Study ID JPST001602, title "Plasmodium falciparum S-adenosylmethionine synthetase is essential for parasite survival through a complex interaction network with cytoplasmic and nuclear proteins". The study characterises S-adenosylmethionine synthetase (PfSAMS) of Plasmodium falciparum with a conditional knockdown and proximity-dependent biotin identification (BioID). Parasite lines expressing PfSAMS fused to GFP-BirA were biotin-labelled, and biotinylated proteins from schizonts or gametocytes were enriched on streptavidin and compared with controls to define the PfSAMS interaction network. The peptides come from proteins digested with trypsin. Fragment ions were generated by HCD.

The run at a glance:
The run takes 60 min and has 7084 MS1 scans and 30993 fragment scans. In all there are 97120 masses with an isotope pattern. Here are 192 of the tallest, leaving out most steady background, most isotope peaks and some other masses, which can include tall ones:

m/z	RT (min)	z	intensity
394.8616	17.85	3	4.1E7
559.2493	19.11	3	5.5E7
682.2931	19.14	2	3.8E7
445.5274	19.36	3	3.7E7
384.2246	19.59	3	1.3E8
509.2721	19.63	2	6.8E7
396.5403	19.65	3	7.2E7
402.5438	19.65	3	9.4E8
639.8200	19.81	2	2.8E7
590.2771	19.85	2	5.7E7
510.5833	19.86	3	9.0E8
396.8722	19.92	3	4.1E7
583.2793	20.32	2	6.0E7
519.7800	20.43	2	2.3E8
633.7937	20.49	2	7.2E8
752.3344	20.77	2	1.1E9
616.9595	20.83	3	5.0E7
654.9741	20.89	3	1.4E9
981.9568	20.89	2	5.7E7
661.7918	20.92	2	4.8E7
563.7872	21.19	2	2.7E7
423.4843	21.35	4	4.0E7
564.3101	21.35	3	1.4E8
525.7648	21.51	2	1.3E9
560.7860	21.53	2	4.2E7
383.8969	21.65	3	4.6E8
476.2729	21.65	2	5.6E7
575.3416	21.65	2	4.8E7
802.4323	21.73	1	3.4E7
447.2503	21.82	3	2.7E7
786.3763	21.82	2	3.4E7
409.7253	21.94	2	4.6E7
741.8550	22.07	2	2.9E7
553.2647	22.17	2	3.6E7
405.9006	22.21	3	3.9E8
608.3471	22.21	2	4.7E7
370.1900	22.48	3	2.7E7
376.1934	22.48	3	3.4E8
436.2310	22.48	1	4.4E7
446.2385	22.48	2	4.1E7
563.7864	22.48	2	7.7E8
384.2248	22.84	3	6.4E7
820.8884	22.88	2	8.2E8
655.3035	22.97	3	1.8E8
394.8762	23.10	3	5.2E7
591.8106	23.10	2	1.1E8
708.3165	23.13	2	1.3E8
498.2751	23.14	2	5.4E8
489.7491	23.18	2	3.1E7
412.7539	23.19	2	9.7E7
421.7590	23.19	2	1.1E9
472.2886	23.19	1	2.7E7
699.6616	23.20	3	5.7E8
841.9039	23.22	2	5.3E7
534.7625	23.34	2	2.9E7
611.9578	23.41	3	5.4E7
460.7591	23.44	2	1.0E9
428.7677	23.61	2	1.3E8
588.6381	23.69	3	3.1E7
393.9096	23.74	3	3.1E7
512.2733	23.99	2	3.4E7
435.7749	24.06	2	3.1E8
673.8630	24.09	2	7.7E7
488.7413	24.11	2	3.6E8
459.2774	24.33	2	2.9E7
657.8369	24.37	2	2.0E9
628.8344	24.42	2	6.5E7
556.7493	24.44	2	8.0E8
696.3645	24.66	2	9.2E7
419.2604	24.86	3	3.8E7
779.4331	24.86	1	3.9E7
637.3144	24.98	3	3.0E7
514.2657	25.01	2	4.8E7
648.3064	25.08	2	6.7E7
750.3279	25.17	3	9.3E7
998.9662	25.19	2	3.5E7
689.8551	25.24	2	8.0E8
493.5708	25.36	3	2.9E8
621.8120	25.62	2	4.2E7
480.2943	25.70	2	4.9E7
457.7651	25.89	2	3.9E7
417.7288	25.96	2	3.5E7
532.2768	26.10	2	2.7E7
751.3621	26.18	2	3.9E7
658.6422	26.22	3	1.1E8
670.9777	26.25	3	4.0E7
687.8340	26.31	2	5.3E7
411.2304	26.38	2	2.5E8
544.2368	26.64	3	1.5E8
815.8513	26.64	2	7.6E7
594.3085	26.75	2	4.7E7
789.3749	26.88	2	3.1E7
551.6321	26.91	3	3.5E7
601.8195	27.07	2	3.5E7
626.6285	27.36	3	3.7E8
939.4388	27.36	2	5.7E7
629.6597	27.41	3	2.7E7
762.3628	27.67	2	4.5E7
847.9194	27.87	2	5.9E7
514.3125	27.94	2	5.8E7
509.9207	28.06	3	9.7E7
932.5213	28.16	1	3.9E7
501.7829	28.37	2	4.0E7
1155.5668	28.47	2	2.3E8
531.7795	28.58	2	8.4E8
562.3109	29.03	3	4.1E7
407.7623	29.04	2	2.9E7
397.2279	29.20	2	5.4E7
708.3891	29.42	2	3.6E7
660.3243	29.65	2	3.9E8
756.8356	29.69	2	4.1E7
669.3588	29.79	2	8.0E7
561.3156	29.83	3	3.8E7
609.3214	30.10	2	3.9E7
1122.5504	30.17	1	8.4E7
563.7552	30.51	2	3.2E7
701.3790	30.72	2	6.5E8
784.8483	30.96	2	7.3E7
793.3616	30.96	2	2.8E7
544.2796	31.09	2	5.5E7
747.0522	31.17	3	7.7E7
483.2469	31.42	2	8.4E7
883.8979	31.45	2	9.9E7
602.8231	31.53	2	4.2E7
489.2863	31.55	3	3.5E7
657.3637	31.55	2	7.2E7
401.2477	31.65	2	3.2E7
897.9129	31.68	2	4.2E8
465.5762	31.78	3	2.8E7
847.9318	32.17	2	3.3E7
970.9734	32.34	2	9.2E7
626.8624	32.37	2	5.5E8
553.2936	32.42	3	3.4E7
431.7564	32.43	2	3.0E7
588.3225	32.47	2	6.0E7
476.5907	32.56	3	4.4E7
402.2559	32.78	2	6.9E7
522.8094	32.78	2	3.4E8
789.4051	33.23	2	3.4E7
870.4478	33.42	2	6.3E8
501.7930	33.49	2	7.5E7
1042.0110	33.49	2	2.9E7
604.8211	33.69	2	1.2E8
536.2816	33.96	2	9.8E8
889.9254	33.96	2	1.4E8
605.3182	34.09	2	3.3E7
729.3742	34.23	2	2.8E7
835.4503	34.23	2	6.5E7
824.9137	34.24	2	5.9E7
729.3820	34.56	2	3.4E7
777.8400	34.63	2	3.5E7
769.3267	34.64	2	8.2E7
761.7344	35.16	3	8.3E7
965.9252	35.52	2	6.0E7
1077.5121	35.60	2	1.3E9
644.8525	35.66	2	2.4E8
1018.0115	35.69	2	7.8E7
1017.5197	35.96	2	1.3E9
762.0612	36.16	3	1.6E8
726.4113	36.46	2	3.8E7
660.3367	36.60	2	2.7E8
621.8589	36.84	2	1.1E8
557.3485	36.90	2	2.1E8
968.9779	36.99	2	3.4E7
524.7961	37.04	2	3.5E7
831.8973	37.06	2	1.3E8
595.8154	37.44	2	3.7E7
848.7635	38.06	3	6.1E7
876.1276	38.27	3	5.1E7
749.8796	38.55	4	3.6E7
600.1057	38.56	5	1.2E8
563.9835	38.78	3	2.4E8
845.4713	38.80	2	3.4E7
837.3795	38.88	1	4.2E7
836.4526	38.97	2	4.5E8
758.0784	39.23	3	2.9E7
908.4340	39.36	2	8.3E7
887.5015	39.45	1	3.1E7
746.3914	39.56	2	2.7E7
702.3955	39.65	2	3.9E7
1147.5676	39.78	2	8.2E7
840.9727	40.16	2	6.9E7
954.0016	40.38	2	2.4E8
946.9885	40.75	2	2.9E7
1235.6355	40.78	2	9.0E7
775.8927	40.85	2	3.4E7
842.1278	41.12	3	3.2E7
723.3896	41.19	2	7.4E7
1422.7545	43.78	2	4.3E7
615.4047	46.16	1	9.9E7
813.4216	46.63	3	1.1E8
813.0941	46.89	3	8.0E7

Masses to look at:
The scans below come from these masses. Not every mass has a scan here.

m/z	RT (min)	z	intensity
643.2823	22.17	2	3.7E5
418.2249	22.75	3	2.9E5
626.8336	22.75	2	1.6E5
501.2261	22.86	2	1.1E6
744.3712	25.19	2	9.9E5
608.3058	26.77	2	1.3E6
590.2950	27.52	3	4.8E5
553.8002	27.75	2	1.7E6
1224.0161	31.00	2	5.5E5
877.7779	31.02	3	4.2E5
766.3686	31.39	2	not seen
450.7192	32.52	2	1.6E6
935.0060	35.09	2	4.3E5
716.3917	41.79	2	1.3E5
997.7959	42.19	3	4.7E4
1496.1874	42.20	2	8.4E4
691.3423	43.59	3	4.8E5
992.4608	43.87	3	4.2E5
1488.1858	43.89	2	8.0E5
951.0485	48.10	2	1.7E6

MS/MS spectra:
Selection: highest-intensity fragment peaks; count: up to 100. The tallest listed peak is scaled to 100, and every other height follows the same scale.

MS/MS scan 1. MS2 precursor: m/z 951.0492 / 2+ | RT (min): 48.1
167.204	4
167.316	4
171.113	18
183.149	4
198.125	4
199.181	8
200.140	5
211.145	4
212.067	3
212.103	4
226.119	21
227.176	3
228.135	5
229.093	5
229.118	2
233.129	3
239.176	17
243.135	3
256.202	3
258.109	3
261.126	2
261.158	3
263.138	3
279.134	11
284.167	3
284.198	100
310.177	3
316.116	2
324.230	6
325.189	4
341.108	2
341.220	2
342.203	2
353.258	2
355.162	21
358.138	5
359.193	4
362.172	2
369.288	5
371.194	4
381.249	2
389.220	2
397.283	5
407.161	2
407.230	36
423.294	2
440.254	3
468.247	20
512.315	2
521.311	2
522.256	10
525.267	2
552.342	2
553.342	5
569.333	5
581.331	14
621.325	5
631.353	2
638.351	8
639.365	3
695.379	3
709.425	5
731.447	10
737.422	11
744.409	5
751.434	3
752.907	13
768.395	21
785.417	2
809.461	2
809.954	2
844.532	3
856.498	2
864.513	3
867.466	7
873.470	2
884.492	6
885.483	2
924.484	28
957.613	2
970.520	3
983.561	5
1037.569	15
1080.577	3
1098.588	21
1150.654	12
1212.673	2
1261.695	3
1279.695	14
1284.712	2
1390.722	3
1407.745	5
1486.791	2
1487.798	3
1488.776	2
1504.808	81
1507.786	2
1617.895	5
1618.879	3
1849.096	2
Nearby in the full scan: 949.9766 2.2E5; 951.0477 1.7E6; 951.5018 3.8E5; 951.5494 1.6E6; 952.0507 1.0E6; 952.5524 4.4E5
Leading candidate: GLIIPQELLGVFVDPYK
Probability: 0.99
Matched peaks:
171.113  b2
183.149  internal IP-CO
198.125  internal PQ-CO
199.181  internal LI-CO
211.145  internal IP
226.119  internal PQ
227.176  internal LI
233.129  internal PY-CO
243.135  internal EL
256.202  a3
258.109  internal QE
261.126  internal PY
284.198  b3
310.177  y2
324.230  internal IIP
355.162  internal PQE
362.172  internal FVD
369.288  a4
371.194  internal QEL
389.220  y3-H2O
397.283  b4
407.230  y3
468.247  internal IPQE
522.256  y4
581.331  internal PQELL
621.325  y5
638.351  internal PQELLG
695.379  y12-H2O^2+
751.434  b7
752.907  y13^2+
768.395  y6
864.513  b8
867.466  y7
924.484  y8
1037.569  y9
1150.654  y10
1261.695  y11-H2O
1279.695  y11
1390.722  y12-NH3
1407.745  y12
1486.791  y13-H2O
1487.798  y13-H2O 13C
1504.808  y13
1617.895  y14

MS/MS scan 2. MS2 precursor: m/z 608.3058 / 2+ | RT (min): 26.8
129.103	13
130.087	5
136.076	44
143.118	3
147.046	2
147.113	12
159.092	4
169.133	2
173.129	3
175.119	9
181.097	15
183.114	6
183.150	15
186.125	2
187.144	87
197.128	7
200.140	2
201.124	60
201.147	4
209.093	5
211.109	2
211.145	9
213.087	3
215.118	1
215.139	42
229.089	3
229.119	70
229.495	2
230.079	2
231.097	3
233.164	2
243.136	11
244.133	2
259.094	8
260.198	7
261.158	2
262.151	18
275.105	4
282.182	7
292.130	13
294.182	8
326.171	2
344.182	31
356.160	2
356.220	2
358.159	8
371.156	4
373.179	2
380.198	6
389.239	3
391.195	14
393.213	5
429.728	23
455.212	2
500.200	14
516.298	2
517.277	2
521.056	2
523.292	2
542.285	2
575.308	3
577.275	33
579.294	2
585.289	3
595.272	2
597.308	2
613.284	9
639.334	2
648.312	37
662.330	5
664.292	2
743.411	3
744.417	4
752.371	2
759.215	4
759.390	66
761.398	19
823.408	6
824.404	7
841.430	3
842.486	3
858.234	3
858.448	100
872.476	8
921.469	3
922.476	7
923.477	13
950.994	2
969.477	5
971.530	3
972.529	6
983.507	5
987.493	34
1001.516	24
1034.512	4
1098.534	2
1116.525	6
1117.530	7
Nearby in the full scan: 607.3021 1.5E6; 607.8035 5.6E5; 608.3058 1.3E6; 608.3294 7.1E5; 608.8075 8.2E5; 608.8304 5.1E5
Leading candidate: VEEPLAWESR
Probability: 0.99
Matched peaks:
159.092  immonium W
175.119  y1
183.150  internal PL-CO
201.124  a2
211.109  b2-H2O
211.145  internal PL
229.119  b2
231.097  internal EE-CO
259.094  internal EE
262.151  y2
282.182  internal PLA
358.159  b3
373.179  y3-H2O
391.195  y3
429.728  y7^2+
455.212  b4
577.275  y4
597.308  internal PLAWE
639.334  b6
648.312  y5
761.398  y6
841.430  y7-NH3
858.448  y7
969.477  y8-H2O
987.493  y8
1098.534  y9-H2O
1116.525  y9
1117.530  y9 13C

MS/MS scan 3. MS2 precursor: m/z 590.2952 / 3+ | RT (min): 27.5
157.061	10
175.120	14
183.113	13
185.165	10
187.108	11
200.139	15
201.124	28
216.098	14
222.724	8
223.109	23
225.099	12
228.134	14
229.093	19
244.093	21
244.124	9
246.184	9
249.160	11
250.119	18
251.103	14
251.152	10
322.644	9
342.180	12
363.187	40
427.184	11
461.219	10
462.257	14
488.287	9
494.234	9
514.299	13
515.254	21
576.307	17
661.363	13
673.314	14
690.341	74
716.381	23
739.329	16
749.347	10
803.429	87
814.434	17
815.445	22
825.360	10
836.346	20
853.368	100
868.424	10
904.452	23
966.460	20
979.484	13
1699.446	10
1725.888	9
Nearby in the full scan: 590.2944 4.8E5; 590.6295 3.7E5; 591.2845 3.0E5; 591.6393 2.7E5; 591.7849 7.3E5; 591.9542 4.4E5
Leading candidate: NELHMNNILNNVSEK
Probability: 0.99
Matched peaks:
187.108  internal VS
200.139  internal NI-CO
216.098  a2
228.134  internal NI
229.093  internal NN
244.093  b2
251.152  internal LH
342.180  internal NNI
363.187  y3
427.184  b7^2+
462.257  y4
494.234  b4
576.307  y5
673.314  y6-NH3
690.341  y6
739.329  b6
803.429  y7
836.346  b7-NH3
853.368  b7
966.460  b8

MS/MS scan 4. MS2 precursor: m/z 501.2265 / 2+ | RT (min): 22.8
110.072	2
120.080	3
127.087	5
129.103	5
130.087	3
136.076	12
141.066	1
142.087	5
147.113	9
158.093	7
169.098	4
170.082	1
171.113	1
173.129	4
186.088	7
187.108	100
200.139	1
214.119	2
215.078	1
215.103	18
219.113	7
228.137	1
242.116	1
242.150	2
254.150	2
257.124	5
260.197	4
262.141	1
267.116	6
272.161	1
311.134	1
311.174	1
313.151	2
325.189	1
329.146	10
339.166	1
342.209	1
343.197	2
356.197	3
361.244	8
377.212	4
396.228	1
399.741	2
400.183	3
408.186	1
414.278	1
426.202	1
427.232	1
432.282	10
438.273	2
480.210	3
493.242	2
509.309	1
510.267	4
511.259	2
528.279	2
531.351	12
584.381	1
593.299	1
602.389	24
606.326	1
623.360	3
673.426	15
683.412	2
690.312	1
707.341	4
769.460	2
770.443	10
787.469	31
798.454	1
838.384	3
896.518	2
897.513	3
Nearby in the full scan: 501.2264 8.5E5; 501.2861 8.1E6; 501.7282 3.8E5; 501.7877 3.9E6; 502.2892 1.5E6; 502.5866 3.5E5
Leading candidate: YMNISMDK
Probability: 0.90
Matched peaks:
129.103  y1-H2O
130.087  y1-NH3
136.076  immonium Y
147.113  y1
262.141  y2
267.116  a2
480.210  y4
593.299  y5
690.312  y6-NH3
707.341  y6
838.384  y7
Looks chimeric with: DVNAAVATIK, 2+, precursor 501.29. Ions: b2 215.103, y2 260.197, b3 329.146, y3 361.244, b4 400.183, y4 432.282, y5 531.351, y6 602.389, y7 673.426, y8 787.469

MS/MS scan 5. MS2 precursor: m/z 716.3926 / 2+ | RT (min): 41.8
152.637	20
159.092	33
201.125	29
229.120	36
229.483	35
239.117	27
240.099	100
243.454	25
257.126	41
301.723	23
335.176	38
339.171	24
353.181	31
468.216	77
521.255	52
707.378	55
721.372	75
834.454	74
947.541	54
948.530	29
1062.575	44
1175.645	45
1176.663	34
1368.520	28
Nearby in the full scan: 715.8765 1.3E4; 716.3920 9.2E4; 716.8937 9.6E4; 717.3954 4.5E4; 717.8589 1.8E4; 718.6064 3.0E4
Leading candidate: QQLDIISLWGMK
Probability: 0.99
Matched peaks:
159.092  immonium W
201.125  internal IS
229.120  internal LD
239.117  b2-H2O
240.099  b2-NH3
257.126  b2
335.176  y3
353.181  b3-NH3
468.216  b4-NH3
521.255  y4
707.378  parent-H2O^2+
721.372  y6
834.454  y7
947.541  y8
1062.575  y9
1175.645  y10

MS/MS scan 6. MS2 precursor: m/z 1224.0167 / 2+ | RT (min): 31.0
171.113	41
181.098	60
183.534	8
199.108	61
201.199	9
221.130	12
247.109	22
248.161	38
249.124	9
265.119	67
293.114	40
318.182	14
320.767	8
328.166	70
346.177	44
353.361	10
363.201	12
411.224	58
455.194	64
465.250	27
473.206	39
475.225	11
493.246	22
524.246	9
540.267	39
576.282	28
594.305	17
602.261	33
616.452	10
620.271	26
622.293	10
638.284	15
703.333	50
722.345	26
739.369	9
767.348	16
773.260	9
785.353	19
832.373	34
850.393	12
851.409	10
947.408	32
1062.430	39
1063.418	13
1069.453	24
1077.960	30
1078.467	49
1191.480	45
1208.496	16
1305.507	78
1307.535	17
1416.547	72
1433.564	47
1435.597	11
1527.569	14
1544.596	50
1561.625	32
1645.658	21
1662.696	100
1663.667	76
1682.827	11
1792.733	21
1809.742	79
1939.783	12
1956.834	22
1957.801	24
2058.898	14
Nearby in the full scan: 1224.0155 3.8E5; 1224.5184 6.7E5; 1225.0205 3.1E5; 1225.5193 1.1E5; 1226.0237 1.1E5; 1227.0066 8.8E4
Leading candidate: EYPTFFTQQNEDDEYEYTK
Probability: 0.99
Matched peaks:
171.113  internal PT-CO
181.098  internal PT-H2O
199.108  internal PT
221.130  internal TF-CO
248.161  y2
249.124  internal TF
265.119  a2
293.114  b2
328.166  internal PTF-H2O
346.177  internal PTF
411.224  y3
473.206  b4-H2O
493.246  internal PTFF
540.267  y4
620.271  b5-H2O
638.284  b5
703.333  y5
767.348  b6-H2O
785.353  b6
832.373  y6
947.408  y7
1062.430  y8
1069.453  y17-NH3^2+
1077.960  y17^2+
1078.467  y17^2+ 13C
1191.480  y9
1305.507  y10
1416.547  y11-NH3
1433.564  y11
1544.596  y12-NH3
1561.625  y12
1645.658  y13-NH3
1662.696  y13
1792.733  y14-NH3
1809.742  y14
1939.783  y15-NH3
1956.834  y15

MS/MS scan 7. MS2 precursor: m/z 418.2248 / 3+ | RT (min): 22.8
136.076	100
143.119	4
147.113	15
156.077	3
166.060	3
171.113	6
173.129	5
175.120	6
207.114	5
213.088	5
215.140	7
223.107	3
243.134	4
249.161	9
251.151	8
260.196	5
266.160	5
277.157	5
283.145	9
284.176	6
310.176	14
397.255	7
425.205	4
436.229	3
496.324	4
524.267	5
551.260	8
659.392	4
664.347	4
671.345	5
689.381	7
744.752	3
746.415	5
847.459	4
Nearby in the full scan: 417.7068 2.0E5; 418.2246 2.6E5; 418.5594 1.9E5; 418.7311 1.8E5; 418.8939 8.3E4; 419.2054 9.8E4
Leading candidate: YLETSYVIHK
Probability: 0.99
Matched peaks:
136.076  immonium Y
147.113  y1
215.140  internal LE-CO
243.134  internal LE
249.161  a2
251.151  internal IH
266.160  y2-H2O
277.157  b2
284.176  y2
397.255  y3
496.324  y4
659.392  y5
746.415  y6
847.459  y7

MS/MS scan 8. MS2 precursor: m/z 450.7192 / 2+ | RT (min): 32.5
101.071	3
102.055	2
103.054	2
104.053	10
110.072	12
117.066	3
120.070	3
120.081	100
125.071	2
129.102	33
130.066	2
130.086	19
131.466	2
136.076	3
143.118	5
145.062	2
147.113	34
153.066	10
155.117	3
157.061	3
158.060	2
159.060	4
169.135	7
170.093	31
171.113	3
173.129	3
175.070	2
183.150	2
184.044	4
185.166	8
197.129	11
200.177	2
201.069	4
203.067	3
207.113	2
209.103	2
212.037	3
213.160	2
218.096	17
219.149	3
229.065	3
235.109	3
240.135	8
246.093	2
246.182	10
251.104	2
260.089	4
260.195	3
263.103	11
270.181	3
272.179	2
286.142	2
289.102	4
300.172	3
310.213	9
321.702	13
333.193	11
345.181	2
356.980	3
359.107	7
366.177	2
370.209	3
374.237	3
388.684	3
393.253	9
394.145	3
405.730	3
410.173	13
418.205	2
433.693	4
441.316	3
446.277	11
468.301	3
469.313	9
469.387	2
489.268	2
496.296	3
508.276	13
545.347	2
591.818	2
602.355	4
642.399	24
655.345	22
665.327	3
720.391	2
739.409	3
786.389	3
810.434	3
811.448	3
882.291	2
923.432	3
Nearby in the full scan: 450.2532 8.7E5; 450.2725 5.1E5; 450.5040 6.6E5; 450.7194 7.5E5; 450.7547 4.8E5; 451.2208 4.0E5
Leading candidate: NMFDFVK
Probability: 0.99
Matched peaks:
104.053  immonium M
120.081  immonium F
129.102  y1-H2O
130.086  y1-NH3
147.113  y1
218.096  a2
229.065  b2-NH3
246.093  b2
246.182  y2
393.253  y3
394.145  internal MFD
410.173  internal FDF
508.276  y4
655.345  y5
786.389  y6

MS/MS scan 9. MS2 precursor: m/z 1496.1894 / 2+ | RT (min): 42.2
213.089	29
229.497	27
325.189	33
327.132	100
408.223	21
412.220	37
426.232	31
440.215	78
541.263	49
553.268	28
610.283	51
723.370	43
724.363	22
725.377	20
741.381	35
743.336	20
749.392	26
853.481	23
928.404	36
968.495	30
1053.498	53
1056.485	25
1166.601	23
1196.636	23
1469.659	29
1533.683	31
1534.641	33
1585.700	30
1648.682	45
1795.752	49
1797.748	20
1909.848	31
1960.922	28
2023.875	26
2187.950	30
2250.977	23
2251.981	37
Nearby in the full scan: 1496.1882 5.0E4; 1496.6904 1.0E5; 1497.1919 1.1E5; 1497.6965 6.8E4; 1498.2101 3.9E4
Leading candidate: DPNITSINLDLFDANYEQDLM[Oxidation]DYQK
Probability: 0.99
Matched peaks:
213.089  b2
325.189  internal PNI
327.132  b3
412.220  a4
440.215  b4
541.263  b5
553.268  y4
610.283  b6-H2O
723.370  b7-H2O
724.363  b7-NH3
741.381  b7
749.392  y6-CH4SO
928.404  y7
968.495  b9
1056.485  y8
1196.636  b11
1469.659  y12-CH4SO
1533.683  y12
1648.682  y13
1795.752  y14
2023.875  y16
2250.977  y18
2251.981  y18 13C

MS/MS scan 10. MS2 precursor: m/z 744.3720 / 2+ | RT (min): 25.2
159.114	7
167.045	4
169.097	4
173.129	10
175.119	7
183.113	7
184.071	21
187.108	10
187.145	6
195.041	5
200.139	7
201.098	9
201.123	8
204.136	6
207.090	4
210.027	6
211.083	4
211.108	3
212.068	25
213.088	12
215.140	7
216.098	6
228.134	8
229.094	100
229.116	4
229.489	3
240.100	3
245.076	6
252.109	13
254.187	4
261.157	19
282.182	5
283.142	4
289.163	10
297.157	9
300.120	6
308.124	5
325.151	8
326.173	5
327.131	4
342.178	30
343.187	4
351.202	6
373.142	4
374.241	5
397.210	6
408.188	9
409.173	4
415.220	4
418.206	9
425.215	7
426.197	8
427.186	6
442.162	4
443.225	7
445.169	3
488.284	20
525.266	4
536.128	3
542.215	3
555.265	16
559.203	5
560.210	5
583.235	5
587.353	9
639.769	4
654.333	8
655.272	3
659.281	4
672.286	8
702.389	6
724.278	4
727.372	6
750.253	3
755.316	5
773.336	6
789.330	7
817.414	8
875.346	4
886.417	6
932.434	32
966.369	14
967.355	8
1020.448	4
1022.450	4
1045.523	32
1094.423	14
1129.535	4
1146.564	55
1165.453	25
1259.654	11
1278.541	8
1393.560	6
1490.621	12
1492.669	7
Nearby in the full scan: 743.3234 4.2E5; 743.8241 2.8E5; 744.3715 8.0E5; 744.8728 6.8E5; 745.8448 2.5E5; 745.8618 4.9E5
Leading candidate: NNITLDDDVNINK
Probability: 0.99
Matched peaks:
187.145  internal IT-CO
200.139  internal NI-CO
201.098  a2
211.083  b2-H2O
212.068  b2-NH3
215.140  internal IT
228.134  internal NI
229.094  b2
261.157  y2
325.151  b3-NH3
342.178  b3
374.241  y3
425.215  b4-H2O
426.197  b4-NH3
443.225  b4
488.284  y4
587.353  y5
817.414  y7
932.434  y8
1045.523  y9
1129.535  y10-NH3
1146.564  y10
1259.654  y11

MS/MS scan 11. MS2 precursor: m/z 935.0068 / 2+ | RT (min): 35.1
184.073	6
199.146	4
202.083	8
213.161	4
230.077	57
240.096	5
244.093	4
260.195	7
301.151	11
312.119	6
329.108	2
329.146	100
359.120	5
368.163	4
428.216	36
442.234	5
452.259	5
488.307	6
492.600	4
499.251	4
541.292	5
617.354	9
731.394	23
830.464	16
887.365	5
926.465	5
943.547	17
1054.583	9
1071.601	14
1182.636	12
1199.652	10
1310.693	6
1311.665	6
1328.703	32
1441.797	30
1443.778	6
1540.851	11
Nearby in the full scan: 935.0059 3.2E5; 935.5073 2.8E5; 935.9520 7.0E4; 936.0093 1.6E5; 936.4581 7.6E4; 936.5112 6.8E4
Leading candidate: NDVVIEQQLVNEDILK
Probability: 0.99
Matched peaks:
199.146  internal VV
202.083  a2
213.161  internal VI
230.077  b2
244.093  internal NE
260.195  y2
301.151  a3
312.119  b3-NH3
329.146  b3
359.120  internal NED
428.216  b4
488.307  y4
499.251  internal IEQQ
541.292  b5
617.354  y5
731.394  y6
830.464  y7
926.465  b8
943.547  y8
1054.583  y9-NH3
1071.601  y9
1182.636  y10-NH3
1199.652  y10
1310.693  y11-H2O
1311.665  y11-NH3
1328.703  y11
1441.797  y12
1540.851  y13

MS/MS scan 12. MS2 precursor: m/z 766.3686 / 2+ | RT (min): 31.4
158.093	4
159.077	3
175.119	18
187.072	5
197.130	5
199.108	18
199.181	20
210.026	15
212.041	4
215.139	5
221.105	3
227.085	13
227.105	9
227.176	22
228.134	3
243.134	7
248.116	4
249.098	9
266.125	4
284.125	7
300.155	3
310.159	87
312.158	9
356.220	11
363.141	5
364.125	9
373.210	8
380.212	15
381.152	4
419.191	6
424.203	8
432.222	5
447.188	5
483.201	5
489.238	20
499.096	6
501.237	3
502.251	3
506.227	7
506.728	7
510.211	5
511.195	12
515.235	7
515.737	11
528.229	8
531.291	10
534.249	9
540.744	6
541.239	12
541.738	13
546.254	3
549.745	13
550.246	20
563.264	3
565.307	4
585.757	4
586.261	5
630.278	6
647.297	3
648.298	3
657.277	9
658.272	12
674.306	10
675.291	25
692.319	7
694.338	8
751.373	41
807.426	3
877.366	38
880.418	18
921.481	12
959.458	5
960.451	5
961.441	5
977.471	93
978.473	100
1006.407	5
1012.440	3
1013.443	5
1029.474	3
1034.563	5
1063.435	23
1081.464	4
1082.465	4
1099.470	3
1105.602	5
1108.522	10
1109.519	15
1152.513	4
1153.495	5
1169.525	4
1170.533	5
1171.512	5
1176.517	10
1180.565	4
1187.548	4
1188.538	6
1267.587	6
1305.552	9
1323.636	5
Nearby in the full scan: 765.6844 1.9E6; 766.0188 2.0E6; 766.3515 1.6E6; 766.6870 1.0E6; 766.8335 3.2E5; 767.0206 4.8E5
Leading candidate: LLELGEPMDNMNR
Probability: 0.99
Matched peaks:
158.093  y1-NH3
175.119  y1
199.181  a2
227.176  b2
356.220  b3
534.249  y4
877.366  y7
1006.407  y8
1063.435  y9
1176.517  y10
1305.552  y11

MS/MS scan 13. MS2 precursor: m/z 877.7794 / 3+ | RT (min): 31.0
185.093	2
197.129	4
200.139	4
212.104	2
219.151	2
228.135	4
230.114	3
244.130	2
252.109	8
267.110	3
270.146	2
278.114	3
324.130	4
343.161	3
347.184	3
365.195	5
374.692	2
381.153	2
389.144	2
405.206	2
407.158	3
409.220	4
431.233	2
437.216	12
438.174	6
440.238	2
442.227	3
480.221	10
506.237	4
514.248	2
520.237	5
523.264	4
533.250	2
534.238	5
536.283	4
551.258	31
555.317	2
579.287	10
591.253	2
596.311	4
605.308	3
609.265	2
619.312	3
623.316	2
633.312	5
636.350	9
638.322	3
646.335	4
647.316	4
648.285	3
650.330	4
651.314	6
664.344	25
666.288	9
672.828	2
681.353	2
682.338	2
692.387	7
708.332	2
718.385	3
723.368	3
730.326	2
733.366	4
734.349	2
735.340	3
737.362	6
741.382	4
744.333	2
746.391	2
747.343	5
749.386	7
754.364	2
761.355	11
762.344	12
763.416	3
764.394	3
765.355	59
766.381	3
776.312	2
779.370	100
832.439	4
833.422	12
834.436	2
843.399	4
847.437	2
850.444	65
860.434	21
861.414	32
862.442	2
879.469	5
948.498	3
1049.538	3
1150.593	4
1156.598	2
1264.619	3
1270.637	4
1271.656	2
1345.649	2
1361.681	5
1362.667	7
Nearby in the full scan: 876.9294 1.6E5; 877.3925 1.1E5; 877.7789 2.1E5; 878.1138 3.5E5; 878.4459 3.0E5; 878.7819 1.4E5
Leading candidate: QLTSHAQIIYDPNTTTTILEEDK
Probability: 0.90
Matched peaks:
244.130  y2-H2O
374.692  b7-H2O^2+
431.233  b8-H2O^2+
440.238  b8^2+
633.312  y5
638.322  b6
672.828  y12-NH3^2+
681.353  y12^2+
741.382  b13^2+
746.391  y6
766.381  b7
833.422  b15-H2O^2+
847.437  y7
862.442  b8-NH3
879.469  b8
948.498  y8
1049.538  y9
1150.593  y10
1264.619  y11
1270.637  b11
1361.681  y12

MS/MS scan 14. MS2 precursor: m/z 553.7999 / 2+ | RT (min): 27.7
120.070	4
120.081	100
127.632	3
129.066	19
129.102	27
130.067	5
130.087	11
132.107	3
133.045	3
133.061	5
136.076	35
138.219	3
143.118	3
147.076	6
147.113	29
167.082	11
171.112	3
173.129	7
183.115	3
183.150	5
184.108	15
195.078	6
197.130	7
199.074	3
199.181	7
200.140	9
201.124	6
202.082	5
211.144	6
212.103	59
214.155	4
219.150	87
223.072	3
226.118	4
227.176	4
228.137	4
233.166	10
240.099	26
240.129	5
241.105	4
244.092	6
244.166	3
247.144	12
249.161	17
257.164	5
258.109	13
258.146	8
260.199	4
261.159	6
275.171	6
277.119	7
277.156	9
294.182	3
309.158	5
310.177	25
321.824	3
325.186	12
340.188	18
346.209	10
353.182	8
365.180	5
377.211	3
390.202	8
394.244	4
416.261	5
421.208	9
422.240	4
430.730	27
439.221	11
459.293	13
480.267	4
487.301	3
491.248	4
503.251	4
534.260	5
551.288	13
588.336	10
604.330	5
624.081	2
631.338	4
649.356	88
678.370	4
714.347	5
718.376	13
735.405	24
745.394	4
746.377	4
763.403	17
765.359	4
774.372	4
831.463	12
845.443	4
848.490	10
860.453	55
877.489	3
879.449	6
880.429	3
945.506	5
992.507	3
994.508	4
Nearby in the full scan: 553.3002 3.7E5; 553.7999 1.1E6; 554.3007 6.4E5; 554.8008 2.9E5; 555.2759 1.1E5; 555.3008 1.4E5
Leading candidate: FVPNPIEYK
Probability: 0.99
Matched peaks:
120.081  immonium F
129.102  y1-H2O
130.087  y1-NH3
136.076  immonium Y
147.113  y1
183.150  internal PI-CO
184.108  internal PN-CO
197.130  internal VP
211.144  internal PI
212.103  internal PN
219.150  a2
247.144  b2
309.158  internal PNP
310.177  y2
325.186  y5^2+
340.188  internal PIE
421.208  y3-H2O
422.240  internal PNPI
430.730  y7^2+
439.221  y3
480.267  y8^2+
503.251  internal PIEY
551.288  internal PNPIE
649.356  y5
714.347  internal PNPIEY
745.394  y6-H2O
746.377  y6-NH3
763.403  y6
860.453  y7

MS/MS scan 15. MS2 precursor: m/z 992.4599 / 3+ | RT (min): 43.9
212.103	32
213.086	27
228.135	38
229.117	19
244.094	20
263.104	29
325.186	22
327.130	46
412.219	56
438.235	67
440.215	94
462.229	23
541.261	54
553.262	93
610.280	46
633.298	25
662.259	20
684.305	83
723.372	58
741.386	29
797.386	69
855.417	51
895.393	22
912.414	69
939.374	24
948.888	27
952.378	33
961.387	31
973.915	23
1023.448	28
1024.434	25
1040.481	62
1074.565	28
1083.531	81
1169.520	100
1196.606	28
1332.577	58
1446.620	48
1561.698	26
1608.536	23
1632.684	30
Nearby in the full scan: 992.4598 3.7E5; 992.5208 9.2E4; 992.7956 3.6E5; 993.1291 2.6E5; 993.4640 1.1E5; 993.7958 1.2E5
Compared with scan 9, this peptide measures about 16.01 Da lighter. Recurring here: scan 9's b2, b3, b4, b5, b7 and y4. Shifted by that mass: scan 9's y7 to 912.414, y8 to 1040.481, y13 to 1632.684.
Leading candidate: DPNITSINLDLFDANYEQDLMDYQK
Probability: 0.99
Matched peaks:
212.103  internal PN
213.086  b2
228.135  internal NI
229.117  internal LD
244.094  internal QD
263.104  internal FD
325.186  internal PNI
327.130  b3
412.219  a4
438.235  y3
440.215  b4
541.261  b5
553.262  y4
610.280  b6-H2O
684.305  y5
723.372  b7-H2O
741.386  b7
797.386  y6
855.417  b8
895.393  y7-NH3
912.414  y7
1023.448  y8-NH3
1040.481  y8
1083.531  b10
1169.520  y9
1196.606  b11
1332.577  y10
1446.620  y11
1632.684  y13

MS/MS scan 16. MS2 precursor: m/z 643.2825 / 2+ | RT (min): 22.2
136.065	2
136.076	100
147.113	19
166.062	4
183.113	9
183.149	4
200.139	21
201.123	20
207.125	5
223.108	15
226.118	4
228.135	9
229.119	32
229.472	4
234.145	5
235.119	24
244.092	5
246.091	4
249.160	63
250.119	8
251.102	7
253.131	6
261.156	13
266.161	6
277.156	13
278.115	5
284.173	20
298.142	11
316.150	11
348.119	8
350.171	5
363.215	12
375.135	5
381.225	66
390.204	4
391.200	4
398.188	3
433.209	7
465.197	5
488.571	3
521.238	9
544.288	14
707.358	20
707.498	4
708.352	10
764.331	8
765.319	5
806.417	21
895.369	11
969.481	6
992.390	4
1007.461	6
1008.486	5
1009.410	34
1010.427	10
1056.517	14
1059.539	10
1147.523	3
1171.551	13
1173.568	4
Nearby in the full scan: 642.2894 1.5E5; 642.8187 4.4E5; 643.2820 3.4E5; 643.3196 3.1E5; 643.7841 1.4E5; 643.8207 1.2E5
Leading candidate: YINMNEMENK
Probability: 0.99
Matched peaks:
136.076  immonium Y
147.113  y1
249.160  a2
261.156  y2
277.156  b2
375.135  internal MNE
390.204  y3
391.200  b3
521.238  y4
764.331  y6
765.319  b6
895.369  y7
992.390  y8-NH3
1009.410  y8

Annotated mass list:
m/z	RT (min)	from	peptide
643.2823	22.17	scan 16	YINMNEMENK
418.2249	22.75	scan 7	YLETSYVIHK
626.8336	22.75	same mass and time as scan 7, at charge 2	YLETSYVIHK
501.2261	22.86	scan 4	YMNISMDK
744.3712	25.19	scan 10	NNITLDDDVNINK
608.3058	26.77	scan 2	VEEPLAWESR
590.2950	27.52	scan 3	NELHMNNILNNVSEK
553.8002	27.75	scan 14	FVPNPIEYK
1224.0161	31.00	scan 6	EYPTFFTQQNEDDEYEYTK
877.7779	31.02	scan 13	QLTSHAQIIYDPNTTTTILEEDK
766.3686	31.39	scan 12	LLELGEPMDNMNR
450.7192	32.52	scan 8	NMFDFVK
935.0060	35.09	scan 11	NDVVIEQQLVNEDILK
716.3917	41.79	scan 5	QQLDIISLWGMK
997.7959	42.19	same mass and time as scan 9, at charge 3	DPNITSINLDLFDANYEQDLM[Oxidation]DYQK
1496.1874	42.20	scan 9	DPNITSINLDLFDANYEQDLM[Oxidation]DYQK
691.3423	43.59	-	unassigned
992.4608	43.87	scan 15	DPNITSINLDLFDANYEQDLMDYQK
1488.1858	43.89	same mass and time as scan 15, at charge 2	DPNITSINLDLFDANYEQDLMDYQK
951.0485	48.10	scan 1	GLIIPQELLGVFVDPYK